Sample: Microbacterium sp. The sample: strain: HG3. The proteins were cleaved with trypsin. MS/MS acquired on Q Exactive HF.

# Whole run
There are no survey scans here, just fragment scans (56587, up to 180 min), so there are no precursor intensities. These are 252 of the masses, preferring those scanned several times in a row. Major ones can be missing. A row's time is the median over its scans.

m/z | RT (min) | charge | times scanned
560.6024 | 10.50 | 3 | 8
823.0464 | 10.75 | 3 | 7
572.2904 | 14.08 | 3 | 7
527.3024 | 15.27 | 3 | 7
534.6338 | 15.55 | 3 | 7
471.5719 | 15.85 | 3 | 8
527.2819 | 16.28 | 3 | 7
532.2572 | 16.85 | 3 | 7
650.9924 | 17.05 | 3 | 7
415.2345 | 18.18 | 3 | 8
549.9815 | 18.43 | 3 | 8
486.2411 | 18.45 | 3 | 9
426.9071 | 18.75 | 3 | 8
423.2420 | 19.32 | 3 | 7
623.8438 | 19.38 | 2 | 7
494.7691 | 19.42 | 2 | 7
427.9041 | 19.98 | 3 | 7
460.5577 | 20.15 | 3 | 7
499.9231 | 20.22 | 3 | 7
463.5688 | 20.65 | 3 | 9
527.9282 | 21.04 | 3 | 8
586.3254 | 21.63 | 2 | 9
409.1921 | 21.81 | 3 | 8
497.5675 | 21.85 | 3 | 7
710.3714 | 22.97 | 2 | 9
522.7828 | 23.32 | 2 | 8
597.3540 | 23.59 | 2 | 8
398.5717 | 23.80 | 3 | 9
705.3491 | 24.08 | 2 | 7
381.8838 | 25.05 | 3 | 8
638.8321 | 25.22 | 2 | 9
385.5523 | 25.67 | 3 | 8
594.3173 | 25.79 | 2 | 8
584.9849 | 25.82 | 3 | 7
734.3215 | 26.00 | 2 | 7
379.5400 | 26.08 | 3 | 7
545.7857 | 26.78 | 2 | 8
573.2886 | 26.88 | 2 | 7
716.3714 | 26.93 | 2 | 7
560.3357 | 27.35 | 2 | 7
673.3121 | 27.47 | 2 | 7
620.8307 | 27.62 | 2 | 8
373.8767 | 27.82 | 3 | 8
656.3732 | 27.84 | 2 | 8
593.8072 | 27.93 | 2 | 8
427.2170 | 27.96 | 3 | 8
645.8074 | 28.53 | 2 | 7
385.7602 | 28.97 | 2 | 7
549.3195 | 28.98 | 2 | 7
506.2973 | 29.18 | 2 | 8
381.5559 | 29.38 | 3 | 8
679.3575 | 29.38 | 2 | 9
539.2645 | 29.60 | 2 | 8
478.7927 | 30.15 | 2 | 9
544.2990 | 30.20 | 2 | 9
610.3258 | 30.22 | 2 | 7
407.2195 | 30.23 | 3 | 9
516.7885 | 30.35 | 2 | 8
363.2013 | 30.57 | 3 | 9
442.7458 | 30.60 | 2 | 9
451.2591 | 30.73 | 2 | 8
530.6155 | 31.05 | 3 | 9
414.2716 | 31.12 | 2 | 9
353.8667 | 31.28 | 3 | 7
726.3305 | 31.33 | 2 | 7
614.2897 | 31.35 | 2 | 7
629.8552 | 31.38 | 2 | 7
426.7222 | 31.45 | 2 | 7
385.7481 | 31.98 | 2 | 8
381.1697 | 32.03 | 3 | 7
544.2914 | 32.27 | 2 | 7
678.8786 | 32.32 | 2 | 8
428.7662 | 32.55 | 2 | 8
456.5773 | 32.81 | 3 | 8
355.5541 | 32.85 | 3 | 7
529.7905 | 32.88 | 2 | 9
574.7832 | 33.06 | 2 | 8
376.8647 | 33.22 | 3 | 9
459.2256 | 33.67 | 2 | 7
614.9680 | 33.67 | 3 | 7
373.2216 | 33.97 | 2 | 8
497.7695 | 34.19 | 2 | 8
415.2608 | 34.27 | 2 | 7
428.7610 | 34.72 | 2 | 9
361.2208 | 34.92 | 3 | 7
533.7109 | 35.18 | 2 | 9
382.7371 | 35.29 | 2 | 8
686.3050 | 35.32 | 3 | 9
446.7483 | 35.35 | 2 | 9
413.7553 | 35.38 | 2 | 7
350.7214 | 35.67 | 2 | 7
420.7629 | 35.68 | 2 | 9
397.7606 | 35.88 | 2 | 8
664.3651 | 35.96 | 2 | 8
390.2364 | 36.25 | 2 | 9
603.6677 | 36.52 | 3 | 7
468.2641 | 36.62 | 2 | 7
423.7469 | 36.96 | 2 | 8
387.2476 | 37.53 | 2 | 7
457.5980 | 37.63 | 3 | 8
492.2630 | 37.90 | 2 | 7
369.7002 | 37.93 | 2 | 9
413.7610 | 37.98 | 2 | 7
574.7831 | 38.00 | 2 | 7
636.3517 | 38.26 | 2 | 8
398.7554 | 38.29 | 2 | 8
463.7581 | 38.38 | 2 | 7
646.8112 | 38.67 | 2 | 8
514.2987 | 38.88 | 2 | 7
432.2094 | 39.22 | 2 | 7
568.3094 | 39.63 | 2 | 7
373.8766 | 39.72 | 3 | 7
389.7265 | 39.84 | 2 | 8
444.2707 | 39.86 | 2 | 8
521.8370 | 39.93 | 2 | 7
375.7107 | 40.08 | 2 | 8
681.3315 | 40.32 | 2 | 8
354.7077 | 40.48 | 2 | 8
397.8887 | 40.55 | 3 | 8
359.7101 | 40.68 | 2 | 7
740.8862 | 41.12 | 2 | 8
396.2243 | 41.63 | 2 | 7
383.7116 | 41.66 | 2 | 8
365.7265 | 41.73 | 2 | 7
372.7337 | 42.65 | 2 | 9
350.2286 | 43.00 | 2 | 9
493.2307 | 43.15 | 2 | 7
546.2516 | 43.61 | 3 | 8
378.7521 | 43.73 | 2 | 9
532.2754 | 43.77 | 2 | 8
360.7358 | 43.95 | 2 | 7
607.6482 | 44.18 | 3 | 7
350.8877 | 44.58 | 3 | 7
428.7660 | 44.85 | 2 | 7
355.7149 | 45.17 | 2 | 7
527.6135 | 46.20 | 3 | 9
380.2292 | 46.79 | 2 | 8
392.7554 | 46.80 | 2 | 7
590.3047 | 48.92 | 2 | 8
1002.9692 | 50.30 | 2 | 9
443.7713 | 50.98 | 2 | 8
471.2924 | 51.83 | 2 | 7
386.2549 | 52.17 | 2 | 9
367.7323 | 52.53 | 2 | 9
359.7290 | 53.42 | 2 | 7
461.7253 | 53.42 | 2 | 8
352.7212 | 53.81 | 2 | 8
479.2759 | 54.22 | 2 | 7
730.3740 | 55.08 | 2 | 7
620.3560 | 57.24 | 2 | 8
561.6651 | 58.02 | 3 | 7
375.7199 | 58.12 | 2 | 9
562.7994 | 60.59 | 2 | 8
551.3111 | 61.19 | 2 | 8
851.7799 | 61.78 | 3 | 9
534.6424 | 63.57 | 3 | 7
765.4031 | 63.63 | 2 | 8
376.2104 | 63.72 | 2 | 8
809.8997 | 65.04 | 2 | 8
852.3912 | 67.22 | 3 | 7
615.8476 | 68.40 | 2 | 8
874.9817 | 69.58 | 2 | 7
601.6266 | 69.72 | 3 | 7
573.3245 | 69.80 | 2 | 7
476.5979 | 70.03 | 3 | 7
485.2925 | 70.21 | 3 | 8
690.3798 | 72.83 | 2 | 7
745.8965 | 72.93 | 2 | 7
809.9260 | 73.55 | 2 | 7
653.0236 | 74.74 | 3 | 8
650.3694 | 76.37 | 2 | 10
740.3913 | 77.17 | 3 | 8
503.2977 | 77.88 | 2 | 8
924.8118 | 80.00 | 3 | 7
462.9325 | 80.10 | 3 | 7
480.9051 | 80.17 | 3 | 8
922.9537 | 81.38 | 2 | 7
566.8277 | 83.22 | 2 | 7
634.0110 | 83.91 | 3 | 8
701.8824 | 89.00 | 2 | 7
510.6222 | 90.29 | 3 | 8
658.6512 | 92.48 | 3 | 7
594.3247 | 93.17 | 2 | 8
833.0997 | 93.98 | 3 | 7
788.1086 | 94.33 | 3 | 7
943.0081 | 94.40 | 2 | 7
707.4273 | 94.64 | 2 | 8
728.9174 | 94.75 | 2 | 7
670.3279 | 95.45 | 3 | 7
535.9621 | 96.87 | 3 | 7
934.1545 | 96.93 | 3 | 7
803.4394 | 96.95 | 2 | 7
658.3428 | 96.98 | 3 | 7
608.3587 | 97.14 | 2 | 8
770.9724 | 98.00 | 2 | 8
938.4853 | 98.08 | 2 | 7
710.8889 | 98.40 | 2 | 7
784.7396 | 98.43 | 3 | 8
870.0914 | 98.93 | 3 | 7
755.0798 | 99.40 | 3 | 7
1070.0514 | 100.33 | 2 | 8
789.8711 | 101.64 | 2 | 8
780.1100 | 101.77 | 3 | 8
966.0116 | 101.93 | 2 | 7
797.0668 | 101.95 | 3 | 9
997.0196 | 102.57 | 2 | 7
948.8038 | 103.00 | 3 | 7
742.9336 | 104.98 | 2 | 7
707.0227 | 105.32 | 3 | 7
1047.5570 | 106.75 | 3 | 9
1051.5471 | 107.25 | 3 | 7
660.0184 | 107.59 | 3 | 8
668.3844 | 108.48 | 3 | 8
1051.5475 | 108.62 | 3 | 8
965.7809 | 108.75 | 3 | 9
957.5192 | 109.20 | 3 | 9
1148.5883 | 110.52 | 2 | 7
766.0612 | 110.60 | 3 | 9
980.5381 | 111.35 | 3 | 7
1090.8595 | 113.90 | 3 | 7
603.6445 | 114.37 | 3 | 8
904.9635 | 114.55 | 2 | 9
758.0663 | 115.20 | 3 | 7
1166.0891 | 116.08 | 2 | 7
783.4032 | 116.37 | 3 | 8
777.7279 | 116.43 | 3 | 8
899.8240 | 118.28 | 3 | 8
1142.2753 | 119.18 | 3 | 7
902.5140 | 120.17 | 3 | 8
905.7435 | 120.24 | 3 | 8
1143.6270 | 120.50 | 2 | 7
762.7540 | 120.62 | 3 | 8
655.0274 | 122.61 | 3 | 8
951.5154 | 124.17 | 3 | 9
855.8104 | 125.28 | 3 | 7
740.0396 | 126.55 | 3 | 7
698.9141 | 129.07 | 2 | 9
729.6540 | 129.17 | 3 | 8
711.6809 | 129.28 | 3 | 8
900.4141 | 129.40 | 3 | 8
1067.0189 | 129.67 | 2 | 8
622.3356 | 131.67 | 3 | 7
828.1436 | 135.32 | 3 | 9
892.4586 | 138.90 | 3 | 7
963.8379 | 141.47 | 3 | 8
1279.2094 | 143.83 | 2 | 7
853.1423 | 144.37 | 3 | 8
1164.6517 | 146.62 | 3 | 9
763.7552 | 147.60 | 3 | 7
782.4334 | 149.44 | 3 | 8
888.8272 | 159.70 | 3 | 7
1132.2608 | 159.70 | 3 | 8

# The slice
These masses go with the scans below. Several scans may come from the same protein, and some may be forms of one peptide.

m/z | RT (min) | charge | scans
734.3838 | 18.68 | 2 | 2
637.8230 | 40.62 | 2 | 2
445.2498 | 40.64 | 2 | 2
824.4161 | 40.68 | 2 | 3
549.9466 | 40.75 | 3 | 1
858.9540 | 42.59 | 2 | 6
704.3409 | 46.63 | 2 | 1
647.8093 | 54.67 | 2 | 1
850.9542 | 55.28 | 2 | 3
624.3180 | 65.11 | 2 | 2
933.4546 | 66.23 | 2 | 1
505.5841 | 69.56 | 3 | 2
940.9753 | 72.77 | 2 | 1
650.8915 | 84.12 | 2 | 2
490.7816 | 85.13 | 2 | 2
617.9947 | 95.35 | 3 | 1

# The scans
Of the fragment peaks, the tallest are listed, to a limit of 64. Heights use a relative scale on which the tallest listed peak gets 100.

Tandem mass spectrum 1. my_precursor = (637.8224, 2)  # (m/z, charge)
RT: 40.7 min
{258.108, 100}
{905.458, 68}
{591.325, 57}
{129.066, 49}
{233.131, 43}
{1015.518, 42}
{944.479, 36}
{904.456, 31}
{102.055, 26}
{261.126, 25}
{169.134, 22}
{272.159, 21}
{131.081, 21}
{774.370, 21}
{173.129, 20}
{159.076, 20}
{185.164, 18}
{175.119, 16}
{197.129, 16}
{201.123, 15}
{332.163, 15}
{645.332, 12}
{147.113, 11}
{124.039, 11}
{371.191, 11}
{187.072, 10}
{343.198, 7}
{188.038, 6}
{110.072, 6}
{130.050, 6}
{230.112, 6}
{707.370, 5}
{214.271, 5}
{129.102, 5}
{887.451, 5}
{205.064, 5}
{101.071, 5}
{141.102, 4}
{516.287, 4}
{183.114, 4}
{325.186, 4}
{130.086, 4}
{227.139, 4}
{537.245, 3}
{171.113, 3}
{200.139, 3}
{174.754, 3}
Assignment: AGEIPTDPGVYR, probability 90%
Fragment assignments: 175.119 = y1 | 591.325 = y5 | 904.456 = y8 | 129.066 = b2 | 258.108 = b3 | 371.191 = b4 | 101.071 = a2 | 230.112 = a3 | 343.198 = a4 | 102.055 = E immonium
Apparently also in the isolation window: M(ox)LAGLEEVNAGR/2 at m/z 638.32, with 261.126 = b2 | 332.163 = b3 | 516.287 = y5 | 645.332 = y6 | 774.370 = y7 | 944.479 = y9 | 1015.518 = y10

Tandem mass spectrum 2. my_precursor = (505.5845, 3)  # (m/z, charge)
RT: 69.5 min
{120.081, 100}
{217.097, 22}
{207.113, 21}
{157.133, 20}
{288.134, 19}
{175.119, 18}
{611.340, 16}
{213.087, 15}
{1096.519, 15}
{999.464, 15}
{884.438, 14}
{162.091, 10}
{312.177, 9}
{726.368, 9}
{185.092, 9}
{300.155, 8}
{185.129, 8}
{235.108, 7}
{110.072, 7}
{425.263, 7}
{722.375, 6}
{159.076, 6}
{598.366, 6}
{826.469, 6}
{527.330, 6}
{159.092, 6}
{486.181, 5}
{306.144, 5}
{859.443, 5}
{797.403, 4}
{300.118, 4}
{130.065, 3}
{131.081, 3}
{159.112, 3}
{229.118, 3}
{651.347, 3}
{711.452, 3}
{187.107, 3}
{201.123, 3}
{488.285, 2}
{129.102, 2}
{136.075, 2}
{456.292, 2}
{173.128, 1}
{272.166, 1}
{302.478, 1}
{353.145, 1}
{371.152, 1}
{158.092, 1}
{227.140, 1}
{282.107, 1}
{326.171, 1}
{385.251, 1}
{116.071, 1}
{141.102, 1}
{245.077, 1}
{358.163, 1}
Assignment: FSALPDSADWLHR, probability 99%
Protein: SDR family NAD(P)-dependent oxidoreductase (F6W70_11060, A0AAD3X088, Microbacterium maritypicum)
Fragment assignments: 175.119 = y1 | 312.177 = y2 | 425.263 = y3 | 611.340 = y4 | 726.368 = y5 | 797.403 = y6 | 884.438 = y7 | 999.464 = y8 | 1096.519 = y9 | 235.108 = b2 | 306.144 = b3 | 158.092 = y1-NH3 | 217.097 = b2-H2O | 288.134 = b3-H2O | 207.113 = a2 | 131.081 = internal-SA-CO | 157.133 = internal-AL-CO | 159.076 = internal-SA | 185.092 = internal-PD-CO | 185.129 = internal-AL | 213.087 = internal-PD | 282.107 = internal-PDS-H2O | 300.118 = internal-PDS | 326.171 = internal-LPD | 486.181 = internal-PDSAD | 110.072 = H immonium | 120.081 = F immonium | 159.092 = W immonium

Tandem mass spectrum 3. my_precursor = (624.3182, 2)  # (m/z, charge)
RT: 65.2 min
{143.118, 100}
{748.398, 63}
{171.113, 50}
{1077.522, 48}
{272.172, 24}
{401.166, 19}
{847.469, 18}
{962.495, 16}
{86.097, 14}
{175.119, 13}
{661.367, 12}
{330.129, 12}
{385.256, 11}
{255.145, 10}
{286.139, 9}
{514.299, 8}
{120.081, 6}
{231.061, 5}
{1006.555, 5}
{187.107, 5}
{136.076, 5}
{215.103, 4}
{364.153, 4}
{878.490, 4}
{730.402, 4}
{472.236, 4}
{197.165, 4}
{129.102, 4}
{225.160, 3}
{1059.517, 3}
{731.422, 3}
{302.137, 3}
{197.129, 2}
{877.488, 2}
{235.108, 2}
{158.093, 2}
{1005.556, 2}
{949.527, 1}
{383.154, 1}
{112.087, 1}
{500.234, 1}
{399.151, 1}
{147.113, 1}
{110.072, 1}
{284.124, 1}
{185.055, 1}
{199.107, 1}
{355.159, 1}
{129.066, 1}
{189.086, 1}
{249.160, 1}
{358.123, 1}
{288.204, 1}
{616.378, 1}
Assignment: AVDDVSFEIPR, probability 99%
Protein: ABC transporter ATP-binding protein (MLI01_17740, A0A4Y4B7W5, Microbacterium maritypicum)
Fragment assignments: 175.119 = y1 | 272.172 = y2 | 385.256 = y3 | 514.299 = y4 | 661.367 = y5 | 748.398 = y6 | 847.469 = y7 | 962.495 = y8 | 1077.522 = y9 | 171.113 = b2 | 286.139 = b3 | 401.166 = b4 | 500.234 = b5 | 158.093 = y1-NH3 | 255.145 = y2-NH3 | 1059.517 = y9-H2O | 383.154 = b4-H2O | 143.118 = a2 | 187.107 = internal-VS | 215.103 = internal-VD | 231.061 = internal-DD | 235.108 = internal-SF | 284.124 = internal-DVS-H2O | 302.137 = internal-DVS | 330.129 = internal-VDD | 364.153 = internal-SFE | 86.097 = L/I immonium | 112.087 = R-NH3 immonium | 120.081 = F immonium

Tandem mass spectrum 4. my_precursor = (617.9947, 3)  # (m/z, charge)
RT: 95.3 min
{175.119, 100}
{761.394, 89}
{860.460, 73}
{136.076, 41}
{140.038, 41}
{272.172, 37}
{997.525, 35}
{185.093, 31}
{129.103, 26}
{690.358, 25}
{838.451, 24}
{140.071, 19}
Assignment: QTLDNLAVHVAEMAIAR, probability 90%
Fragment assignments: 175.119 = y1 | 690.358 = y6 | 761.394 = y7 | 860.460 = y8 | 997.525 = y9

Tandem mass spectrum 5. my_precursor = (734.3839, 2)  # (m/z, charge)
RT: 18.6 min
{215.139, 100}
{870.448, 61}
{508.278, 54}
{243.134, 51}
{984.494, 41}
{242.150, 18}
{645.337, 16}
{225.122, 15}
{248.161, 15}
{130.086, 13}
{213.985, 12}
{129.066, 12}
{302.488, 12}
Assignment: EILQNPQHPYTK, probability 65% or QILENPQHPYTK, probability 25%
More than one sequence is compatible with the scan.
Protein: ABC transporter ATP-binding protein (MLI01_17740, A0A4Y4B7W5, Microbacterium maritypicum), if the peptide is right
Fragment assignments, taking the likeliest candidate: 248.161 = y2 | 508.278 = y4 | 645.337 = y5 | 870.448 = y7 | 984.494 = y8 | 243.134 = b2 | 130.086 = y1-NH3 | 225.122 = b2-H2O | 215.139 = a2 | 242.150 = internal-LQ

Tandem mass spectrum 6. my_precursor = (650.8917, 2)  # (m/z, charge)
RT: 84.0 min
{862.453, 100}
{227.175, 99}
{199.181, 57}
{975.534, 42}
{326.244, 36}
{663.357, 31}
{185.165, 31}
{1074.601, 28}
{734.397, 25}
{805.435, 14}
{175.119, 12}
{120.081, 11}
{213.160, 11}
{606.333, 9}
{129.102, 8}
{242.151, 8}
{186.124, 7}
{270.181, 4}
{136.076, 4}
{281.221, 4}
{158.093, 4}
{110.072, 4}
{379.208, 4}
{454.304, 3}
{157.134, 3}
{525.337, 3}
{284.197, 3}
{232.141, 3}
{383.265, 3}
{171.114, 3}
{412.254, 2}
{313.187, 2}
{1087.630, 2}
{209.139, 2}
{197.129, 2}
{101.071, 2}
Assignment: LIVIGAAGGGIFGR, probability 99%
Fragment assignments: 175.119 = y1 | 232.141 = y2 | 379.208 = y3 | 606.333 = y6 | 663.357 = y7 | 734.397 = y8 | 805.435 = y9 | 862.453 = y10 | 975.534 = y11 | 1074.601 = y12 | 227.175 = b2 | 326.244 = b3 | 158.093 = y1-NH3 | 199.181 = a2 | 171.114 = internal-IG | 185.165 = internal-IV-CO | 213.160 = internal-IV | 242.151 = internal-IGA | 270.181 = internal-VIG | 313.187 = internal-IGAA | 383.265 = internal-IVIG | 120.081 = F immonium

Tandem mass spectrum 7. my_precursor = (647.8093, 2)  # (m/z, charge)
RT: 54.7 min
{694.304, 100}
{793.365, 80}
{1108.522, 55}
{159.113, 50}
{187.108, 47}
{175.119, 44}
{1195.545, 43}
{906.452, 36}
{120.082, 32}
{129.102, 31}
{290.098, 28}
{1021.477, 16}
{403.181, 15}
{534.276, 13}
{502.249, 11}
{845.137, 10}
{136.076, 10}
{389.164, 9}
Assignment: VSSDLVC(cam)VMER, probability 99%
Protein: ABC transporter ATP-binding protein (MLI01_17740, A0A4Y4B7W5, Microbacterium maritypicum)
Fragment assignments: 175.119 = y1 | 534.276 = y4 | 694.304 = y5 | 793.365 = y6 | 906.452 = y7 | 1021.477 = y8 | 1108.522 = y9 | 1195.545 = y10 | 187.108 = b2 | 389.164 = b4 | 502.249 = b5 | 159.113 = a2 | 290.098 = internal-SSD | 403.181 = internal-SSDL

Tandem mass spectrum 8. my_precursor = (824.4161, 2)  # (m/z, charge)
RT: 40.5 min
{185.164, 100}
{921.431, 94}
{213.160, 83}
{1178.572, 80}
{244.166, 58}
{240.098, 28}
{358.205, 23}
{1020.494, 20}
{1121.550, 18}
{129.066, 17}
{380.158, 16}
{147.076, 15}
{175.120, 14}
Assignment: IVEQGTVDETFANPK, probability 99%
Protein: ABC transporter ATP-binding protein (MLI01_17740, A0A4Y4B7W5, Microbacterium maritypicum)
Fragment assignments: 244.166 = y2 | 358.205 = y3 | 921.431 = y8 | 1020.494 = y9 | 1121.550 = y10 | 1178.572 = y11 | 213.160 = b2 | 185.164 = a2

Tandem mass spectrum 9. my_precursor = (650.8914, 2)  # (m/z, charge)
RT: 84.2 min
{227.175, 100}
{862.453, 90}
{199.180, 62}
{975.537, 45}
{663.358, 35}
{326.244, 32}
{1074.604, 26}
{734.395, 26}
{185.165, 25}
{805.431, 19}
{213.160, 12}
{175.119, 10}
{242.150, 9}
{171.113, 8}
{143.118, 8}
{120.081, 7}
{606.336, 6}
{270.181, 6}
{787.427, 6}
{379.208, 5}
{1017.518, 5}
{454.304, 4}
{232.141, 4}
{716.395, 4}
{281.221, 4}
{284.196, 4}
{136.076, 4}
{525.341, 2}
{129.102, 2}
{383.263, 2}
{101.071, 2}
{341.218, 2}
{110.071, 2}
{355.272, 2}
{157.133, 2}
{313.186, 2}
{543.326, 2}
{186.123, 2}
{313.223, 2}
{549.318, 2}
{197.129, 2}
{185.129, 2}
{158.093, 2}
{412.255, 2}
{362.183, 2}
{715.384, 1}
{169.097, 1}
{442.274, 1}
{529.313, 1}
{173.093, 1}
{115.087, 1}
The same precursor as scan 6 and at about the same time. The peaks in common include scan 6's y3, y6, y7, y8, y9, y10, y11 and y12.
Assignment: LIVIGAAGGGIFGR, probability 99%
Fragment assignments: 175.119 = y1 | 232.141 = y2 | 379.208 = y3 | 549.318 = y5 | 606.336 = y6 | 663.358 = y7 | 734.395 = y8 | 805.431 = y9 | 862.453 = y10 | 975.537 = y11 | 1074.604 = y12 | 227.175 = b2 | 326.244 = b3 | 158.093 = y1-NH3 | 362.183 = y3-NH3 | 199.180 = a2 | 185.165 = internal-IV-CO | 213.160 = internal-IV | 242.150 = internal-IGA | 270.181 = internal-VIG | 313.186 = internal-IGAA | 341.218 = internal-VIGA | 383.263 = internal-IVIG | 120.081 = F immonium
Apparently also in the isolation window: GILTEAWSPLGR/2 at m/z 650.36, with 171.113 = b2 | 284.196 = b3 | 442.274 = y4 | 529.313 = y5 | 715.384 = y6

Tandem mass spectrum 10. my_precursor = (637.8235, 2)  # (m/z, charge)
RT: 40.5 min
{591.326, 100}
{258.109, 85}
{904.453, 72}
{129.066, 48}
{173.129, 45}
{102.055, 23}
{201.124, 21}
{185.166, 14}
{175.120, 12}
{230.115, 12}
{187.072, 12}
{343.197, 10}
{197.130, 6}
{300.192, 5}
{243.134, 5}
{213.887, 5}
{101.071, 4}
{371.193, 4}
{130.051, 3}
Same precursor as scan 1 and at about the same time. The peaks in common include that scan's b2, b3, b4, y1, y5 and y8.
Assignment: AGEIPTDPGVYR, probability 90%
Fragment assignments: 175.120 = y1 | 591.326 = y5 | 904.453 = y8 | 129.066 = b2 | 258.109 = b3 | 371.193 = b4 | 101.071 = a2 | 230.115 = a3 | 343.197 = a4 | 187.072 = internal-GE | 243.134 = internal-EI | 102.055 = E immonium

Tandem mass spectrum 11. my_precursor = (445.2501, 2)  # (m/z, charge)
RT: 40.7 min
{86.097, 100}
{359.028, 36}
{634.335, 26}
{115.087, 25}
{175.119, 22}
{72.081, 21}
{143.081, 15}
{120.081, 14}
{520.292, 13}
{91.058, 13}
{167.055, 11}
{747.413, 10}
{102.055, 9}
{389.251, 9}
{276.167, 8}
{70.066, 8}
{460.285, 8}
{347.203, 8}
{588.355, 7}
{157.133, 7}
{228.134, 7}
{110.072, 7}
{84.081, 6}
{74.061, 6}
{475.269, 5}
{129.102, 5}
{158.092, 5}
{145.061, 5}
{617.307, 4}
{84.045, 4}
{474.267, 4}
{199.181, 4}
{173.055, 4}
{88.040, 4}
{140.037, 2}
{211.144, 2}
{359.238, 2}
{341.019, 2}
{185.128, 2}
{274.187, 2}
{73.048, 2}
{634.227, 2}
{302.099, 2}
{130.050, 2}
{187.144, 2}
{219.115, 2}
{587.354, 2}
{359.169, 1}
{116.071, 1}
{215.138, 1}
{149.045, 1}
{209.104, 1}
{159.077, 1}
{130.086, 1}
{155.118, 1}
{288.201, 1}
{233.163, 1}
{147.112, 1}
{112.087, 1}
Assignment: AALNMLTR, probability 99%
Protein: SDR family NAD(P)-dependent oxidoreductase (F6W70_11060, A0AAD3X088, Microbacterium maritypicum)
Fragment assignments: 175.119 = y1 | 276.167 = y2 | 389.251 = y3 | 520.292 = y4 | 634.335 = y5 | 747.413 = y6 | 143.081 = b2 | 158.092 = y1-NH3 | 617.307 = y5-NH3 | 115.087 = a2 | 157.133 = internal-AL-CO | 185.128 = internal-AL | 187.144 = internal-LT-CO | 215.138 = internal-LT | 228.134 = internal-LN | 74.061 = T immonium | 86.097 = L/I immonium | 112.087 = R-NH3 immonium

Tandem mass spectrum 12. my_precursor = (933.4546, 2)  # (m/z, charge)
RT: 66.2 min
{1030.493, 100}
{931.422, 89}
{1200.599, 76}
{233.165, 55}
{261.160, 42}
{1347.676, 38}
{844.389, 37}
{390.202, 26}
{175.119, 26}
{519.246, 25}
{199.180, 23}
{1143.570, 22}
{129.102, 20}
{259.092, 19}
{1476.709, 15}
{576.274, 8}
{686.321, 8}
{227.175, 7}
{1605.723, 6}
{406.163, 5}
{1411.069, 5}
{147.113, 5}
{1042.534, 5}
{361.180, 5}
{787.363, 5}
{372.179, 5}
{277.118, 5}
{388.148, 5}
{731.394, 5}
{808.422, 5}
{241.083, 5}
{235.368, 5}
Assignment: FLEEFGIVSGTSTHADR, probability 99%
Fragment assignments: 175.119 = y1 | 361.180 = y3 | 686.321 = y6 | 787.363 = y7 | 844.389 = y8 | 931.422 = y9 | 1030.493 = y10 | 1143.570 = y11 | 1200.599 = y12 | 1347.676 = y13 | 1476.709 = y14 | 261.160 = b2 | 390.202 = b3 | 519.246 = b4 | 233.165 = a2 | 241.083 = internal-EE-H2O | 259.092 = internal-EE | 277.118 = internal-EF | 372.179 = internal-LEE | 388.148 = internal-EEF-H2O | 406.163 = internal-EEF

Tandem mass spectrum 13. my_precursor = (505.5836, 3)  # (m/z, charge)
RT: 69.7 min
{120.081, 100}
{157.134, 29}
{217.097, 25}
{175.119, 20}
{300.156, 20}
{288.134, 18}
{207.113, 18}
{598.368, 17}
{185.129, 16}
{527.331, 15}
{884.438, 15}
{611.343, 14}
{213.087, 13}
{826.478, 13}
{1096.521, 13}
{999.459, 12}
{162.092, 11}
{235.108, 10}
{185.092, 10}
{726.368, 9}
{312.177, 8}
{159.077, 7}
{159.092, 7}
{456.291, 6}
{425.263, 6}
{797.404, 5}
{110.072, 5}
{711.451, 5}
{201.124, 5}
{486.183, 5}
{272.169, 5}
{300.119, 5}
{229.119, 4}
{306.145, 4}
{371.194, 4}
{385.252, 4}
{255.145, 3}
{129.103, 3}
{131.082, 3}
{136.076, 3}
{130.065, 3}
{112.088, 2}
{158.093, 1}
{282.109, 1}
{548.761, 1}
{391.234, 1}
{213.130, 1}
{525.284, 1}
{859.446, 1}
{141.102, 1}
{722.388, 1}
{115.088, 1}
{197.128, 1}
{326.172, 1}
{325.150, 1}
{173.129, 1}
Same precursor as scan 2 and at about the same time. Shared peaks include that scan's y2, y3, y4, y5, y6, y7, y8 and y9.
Assignment: FSALPDSADWLHR, probability 99%
Protein: SDR family NAD(P)-dependent oxidoreductase (F6W70_11060, A0AAD3X088, Microbacterium maritypicum)
Fragment assignments: 175.119 = y1 | 312.177 = y2 | 425.263 = y3 | 611.343 = y4 | 726.368 = y5 | 797.404 = y6 | 884.438 = y7 | 999.459 = y8 | 1096.521 = y9 | 548.761 = y9²⁺ | 235.108 = b2 | 306.145 = b3 | 158.093 = y1-NH3 | 217.097 = b2-H2O | 288.134 = b3-H2O | 207.113 = a2 | 131.082 = internal-SA-CO | 157.134 = internal-AL-CO | 159.077 = internal-SA | 185.092 = internal-PD-CO | 185.129 = internal-AL | 213.087 = internal-PD | 282.109 = internal-PDS-H2O | 300.119 = internal-PDS | 326.172 = internal-LPD | 486.183 = internal-PDSAD | 110.072 = H immonium | 112.088 = R-NH3 immonium | 120.081 = F immonium | 159.092 = W immonium

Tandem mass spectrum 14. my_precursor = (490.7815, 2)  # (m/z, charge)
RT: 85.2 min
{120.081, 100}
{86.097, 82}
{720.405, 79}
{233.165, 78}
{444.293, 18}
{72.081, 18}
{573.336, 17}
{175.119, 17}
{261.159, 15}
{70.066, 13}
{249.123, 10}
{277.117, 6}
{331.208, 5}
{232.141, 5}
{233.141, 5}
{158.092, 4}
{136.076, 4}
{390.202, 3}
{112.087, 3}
Assignment: FIFELVGR, probability 99%
Fragment assignments: 175.119 = y1 | 232.141 = y2 | 331.208 = y3 | 444.293 = y4 | 573.336 = y5 | 720.405 = y6 | 261.159 = b2 | 158.092 = y1-NH3 | 233.165 = a2 | 249.123 = internal-FE-CO | 277.117 = internal-FE | 390.202 = internal-IFE | 72.081 = V immonium | 86.097 = L/I immonium | 112.087 = R-NH3 immonium | 120.081 = F immonium

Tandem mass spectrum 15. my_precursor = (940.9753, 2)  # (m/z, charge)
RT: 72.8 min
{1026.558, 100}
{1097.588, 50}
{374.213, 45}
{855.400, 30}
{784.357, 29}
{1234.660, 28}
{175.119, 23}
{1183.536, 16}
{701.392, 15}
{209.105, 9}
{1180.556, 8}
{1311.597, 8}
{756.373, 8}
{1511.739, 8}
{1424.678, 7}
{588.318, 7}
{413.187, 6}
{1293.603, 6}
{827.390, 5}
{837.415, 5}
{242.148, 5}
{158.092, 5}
Assignment: LAEEGFHAPLDLVDGAAR, probability 90%
Protein: SDR family NAD(P)-dependent oxidoreductase (F6W70_11060, A0AAD3X088, Microbacterium maritypicum)
Fragment assignments: 175.119 = y1 | 374.213 = y4 | 588.318 = y6 | 701.392 = y7 | 1026.558 = y10 | 1097.588 = y11 | 1234.660 = y12 | 784.357 = b7 | 855.400 = b8 | 1180.556 = b11 | 158.092 = y1-NH3 | 209.105 = internal-HA

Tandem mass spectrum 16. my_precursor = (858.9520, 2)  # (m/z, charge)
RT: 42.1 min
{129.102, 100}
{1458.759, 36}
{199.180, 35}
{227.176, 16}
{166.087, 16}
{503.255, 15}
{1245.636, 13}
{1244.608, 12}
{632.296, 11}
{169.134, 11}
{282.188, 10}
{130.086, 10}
Assignment: LIVM(ox)QNGTIVESGPSR, probability 90%
Protein: ABC transporter ATP-binding protein (MLI01_17740, A0A4Y4B7W5, Microbacterium maritypicum)
Fragment assignments: 503.255 = y5 | 632.296 = y6 | 1244.608 = y12 | 227.176 = b2 | 199.180 = a2

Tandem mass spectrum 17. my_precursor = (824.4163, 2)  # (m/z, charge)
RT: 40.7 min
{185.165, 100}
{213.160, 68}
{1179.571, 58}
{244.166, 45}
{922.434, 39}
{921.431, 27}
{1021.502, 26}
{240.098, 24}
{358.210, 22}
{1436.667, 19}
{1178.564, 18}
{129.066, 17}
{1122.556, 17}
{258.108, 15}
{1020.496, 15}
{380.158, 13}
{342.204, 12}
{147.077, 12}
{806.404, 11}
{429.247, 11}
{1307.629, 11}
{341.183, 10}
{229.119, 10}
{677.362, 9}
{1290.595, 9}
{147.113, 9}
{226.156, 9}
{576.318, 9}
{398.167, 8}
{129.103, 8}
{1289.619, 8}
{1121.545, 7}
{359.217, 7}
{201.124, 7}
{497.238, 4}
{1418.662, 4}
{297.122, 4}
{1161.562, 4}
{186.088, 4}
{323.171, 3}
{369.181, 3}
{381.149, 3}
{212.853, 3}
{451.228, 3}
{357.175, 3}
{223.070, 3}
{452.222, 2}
Same precursor as scan 8 and at about the same time. Shared peaks include that scan's b2, y2, y3, y8, y9, y10 and y11.
Assignment: IVEQGTVDETFANPK, probability 99%
Protein: ABC transporter ATP-binding protein (MLI01_17740, A0A4Y4B7W5, Microbacterium maritypicum)
Fragment assignments: 147.113 = y1 | 244.166 = y2 | 358.210 = y3 | 429.247 = y4 | 576.318 = y5 | 677.362 = y6 | 806.404 = y7 | 921.431 = y8 | 1020.496 = y9 | 1121.545 = y10 | 1178.564 = y11 | 213.160 = b2 | 342.204 = b3 | 129.103 = y1-H2O | 226.156 = y2-H2O | 341.183 = y3-NH3 | 1289.619 = y12-NH3 | 1418.662 = y13-NH3 | 185.165 = a2 | 186.088 = internal-QG | 201.124 = internal-TV | 229.119 = internal-VE | 240.098 = internal-EQ-H2O | 258.108 = internal-EQ | 357.175 = internal-VEQ

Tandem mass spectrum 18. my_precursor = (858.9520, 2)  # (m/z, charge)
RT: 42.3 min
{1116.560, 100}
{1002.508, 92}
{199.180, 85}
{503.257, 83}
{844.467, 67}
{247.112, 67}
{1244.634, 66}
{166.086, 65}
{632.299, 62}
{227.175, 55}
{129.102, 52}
Same precursor as scan 16 and at about the same time. Recurring here: scan 16's b2, y5, y6 and y12.
Assignment: LIVM(ox)QNGTIVESGPSR, probability 90%
Protein: ABC transporter ATP-binding protein (MLI01_17740, A0A4Y4B7W5, Microbacterium maritypicum)
Fragment assignments: 503.257 = y5 | 632.299 = y6 | 844.467 = y8 | 1002.508 = y10 | 1116.560 = y11 | 1244.634 = y12 | 227.175 = b2 | 199.180 = a2 | 247.112 = internal-VM(ox)

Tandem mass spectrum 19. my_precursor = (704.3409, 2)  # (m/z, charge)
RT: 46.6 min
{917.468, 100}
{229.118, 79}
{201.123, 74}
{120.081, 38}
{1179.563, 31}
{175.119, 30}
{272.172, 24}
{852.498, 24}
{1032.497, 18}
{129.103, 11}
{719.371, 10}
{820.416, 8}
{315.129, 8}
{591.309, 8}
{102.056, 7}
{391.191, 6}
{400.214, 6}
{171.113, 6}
Assignment: VEFDPTQTVSER, probability 99%
Fragment assignments: 175.119 = y1 | 391.191 = y3 | 591.309 = y5 | 719.371 = y6 | 820.416 = y7 | 917.468 = y8 | 1032.497 = y9 | 1179.563 = y10 | 229.118 = b2 | 201.123 = a2 | 102.056 = E immonium | 120.081 = F immonium

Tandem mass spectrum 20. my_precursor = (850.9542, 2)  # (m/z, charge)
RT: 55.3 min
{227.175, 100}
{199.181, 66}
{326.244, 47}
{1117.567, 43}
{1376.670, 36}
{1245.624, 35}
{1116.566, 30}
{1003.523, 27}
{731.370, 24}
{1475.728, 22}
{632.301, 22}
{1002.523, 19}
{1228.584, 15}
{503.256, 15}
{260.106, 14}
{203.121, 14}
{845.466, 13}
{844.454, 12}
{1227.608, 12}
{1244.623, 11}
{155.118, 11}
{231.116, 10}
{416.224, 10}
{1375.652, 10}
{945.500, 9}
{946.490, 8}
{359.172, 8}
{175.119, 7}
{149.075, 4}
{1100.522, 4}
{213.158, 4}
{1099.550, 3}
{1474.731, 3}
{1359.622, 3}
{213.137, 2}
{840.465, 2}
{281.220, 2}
Compared with scan 16, this peptide measures about 16.00 Da lighter. Recurring here: that scan's b2, y5, y6 and y12.
Assignment: LIVMQNGTIVESGPSR, probability 99%
Protein: ABC transporter ATP-binding protein (MLI01_17740, A0A4Y4B7W5, Microbacterium maritypicum)
Fragment assignments: 175.119 = y1 | 416.224 = y4 | 503.256 = y5 | 632.301 = y6 | 731.370 = y7 | 844.454 = y8 | 945.500 = y9 | 1002.523 = y10 | 1116.566 = y11 | 1244.623 = y12 | 1375.652 = y13 | 1474.731 = y14 | 227.175 = b2 | 326.244 = b3 | 1099.550 = y11-NH3 | 1227.608 = y12-NH3 | 199.181 = a2 | 203.121 = internal-VM-CO | 213.158 = internal-IV | 231.116 = internal-VM | 260.106 = internal-MQ | 359.172 = internal-VMQ

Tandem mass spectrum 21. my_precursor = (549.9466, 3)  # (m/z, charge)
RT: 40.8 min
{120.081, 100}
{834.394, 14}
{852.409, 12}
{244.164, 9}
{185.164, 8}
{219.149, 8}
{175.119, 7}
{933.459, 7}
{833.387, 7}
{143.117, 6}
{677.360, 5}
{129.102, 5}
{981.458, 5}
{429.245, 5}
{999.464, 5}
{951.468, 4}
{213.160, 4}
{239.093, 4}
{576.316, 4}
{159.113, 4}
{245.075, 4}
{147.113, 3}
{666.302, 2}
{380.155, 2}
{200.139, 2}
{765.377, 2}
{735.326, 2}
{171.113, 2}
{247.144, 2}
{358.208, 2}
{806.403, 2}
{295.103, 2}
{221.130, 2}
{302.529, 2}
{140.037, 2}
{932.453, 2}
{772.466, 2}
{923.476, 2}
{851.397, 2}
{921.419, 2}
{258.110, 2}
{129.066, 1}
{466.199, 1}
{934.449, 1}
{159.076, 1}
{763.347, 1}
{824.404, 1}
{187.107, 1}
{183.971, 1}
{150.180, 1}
The same neutral mass as scan 17, in a different charge state and at about the same time. The peaks in common include scan 17's b2, y1, y2, y3, y4, y5, y6 and y7.
Assignment: IVEQGTVDETFANPK, probability 99%
Protein: ABC transporter ATP-binding protein (MLI01_17740, A0A4Y4B7W5, Microbacterium maritypicum)
Fragment assignments: 147.113 = y1 | 244.164 = y2 | 358.208 = y3 | 429.245 = y4 | 576.316 = y5 | 677.360 = y6 | 806.403 = y7 | 213.160 = b2 | 129.102 = y1-H2O | 185.164 = a2 | 159.076 = internal-GT | 245.075 = internal-DE | 258.110 = internal-EQ | 120.081 = F immonium

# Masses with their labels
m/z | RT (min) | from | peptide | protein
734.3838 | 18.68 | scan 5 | EILQNPQHPYTK (uncertain) | ABC transporter ATP-binding protein (A0A4Y4B7W5), if the peptide is right
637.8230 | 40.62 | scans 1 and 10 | AGEIPTDPGVYR | -
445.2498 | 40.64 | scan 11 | AALNMLTR | SDR family NAD(P)-dependent oxidoreductase (A0AAD3X088)
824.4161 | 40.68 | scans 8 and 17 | IVEQGTVDETFANPK | ABC transporter ATP-binding protein (A0A4Y4B7W5)
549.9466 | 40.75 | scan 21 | IVEQGTVDETFANPK | ABC transporter ATP-binding protein (A0A4Y4B7W5)
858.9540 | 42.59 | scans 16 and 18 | LIVM(ox)QNGTIVESGPSR | ABC transporter ATP-binding protein (A0A4Y4B7W5)
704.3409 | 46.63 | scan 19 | VEFDPTQTVSER | -
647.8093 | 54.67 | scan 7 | VSSDLVC(cam)VMER | ABC transporter ATP-binding protein (A0A4Y4B7W5)
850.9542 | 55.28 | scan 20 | LIVMQNGTIVESGPSR | ABC transporter ATP-binding protein (A0A4Y4B7W5)
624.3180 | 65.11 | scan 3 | AVDDVSFEIPR | ABC transporter ATP-binding protein (A0A4Y4B7W5)
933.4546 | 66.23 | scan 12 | FLEEFGIVSGTSTHADR | -
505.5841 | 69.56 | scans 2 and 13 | FSALPDSADWLHR | SDR family NAD(P)-dependent oxidoreductase (A0AAD3X088)
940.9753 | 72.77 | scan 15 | LAEEGFHAPLDLVDGAAR | SDR family NAD(P)-dependent oxidoreductase (A0AAD3X088)
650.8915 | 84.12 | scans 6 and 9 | LIVIGAAGGGIFGR | -
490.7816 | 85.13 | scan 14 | FIFELVGR | -
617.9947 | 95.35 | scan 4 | QTLDNLAVHVAEMAIAR | -

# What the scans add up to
- Scans 2, 11, 13 and 15: 3 peptides of SDR family NAD(P)-dependent oxidoreductase (F6W70_11060, A0AAD3X088, Microbacterium maritypicum). These scans cover residues 192-204, 421-428 and 462-479 of its 506 residues.
- Scans 3, 7, 8, 16, 17, 18, 20 and 21: 4 peptides of ABC transporter ATP-binding protein (MLI01_17740, A0A4Y4B7W5, Microbacterium maritypicum). These scans cover residues 230-245, 316-326, 506-516 and 519-533 of its 554 residues. Scan 5 may belong here too.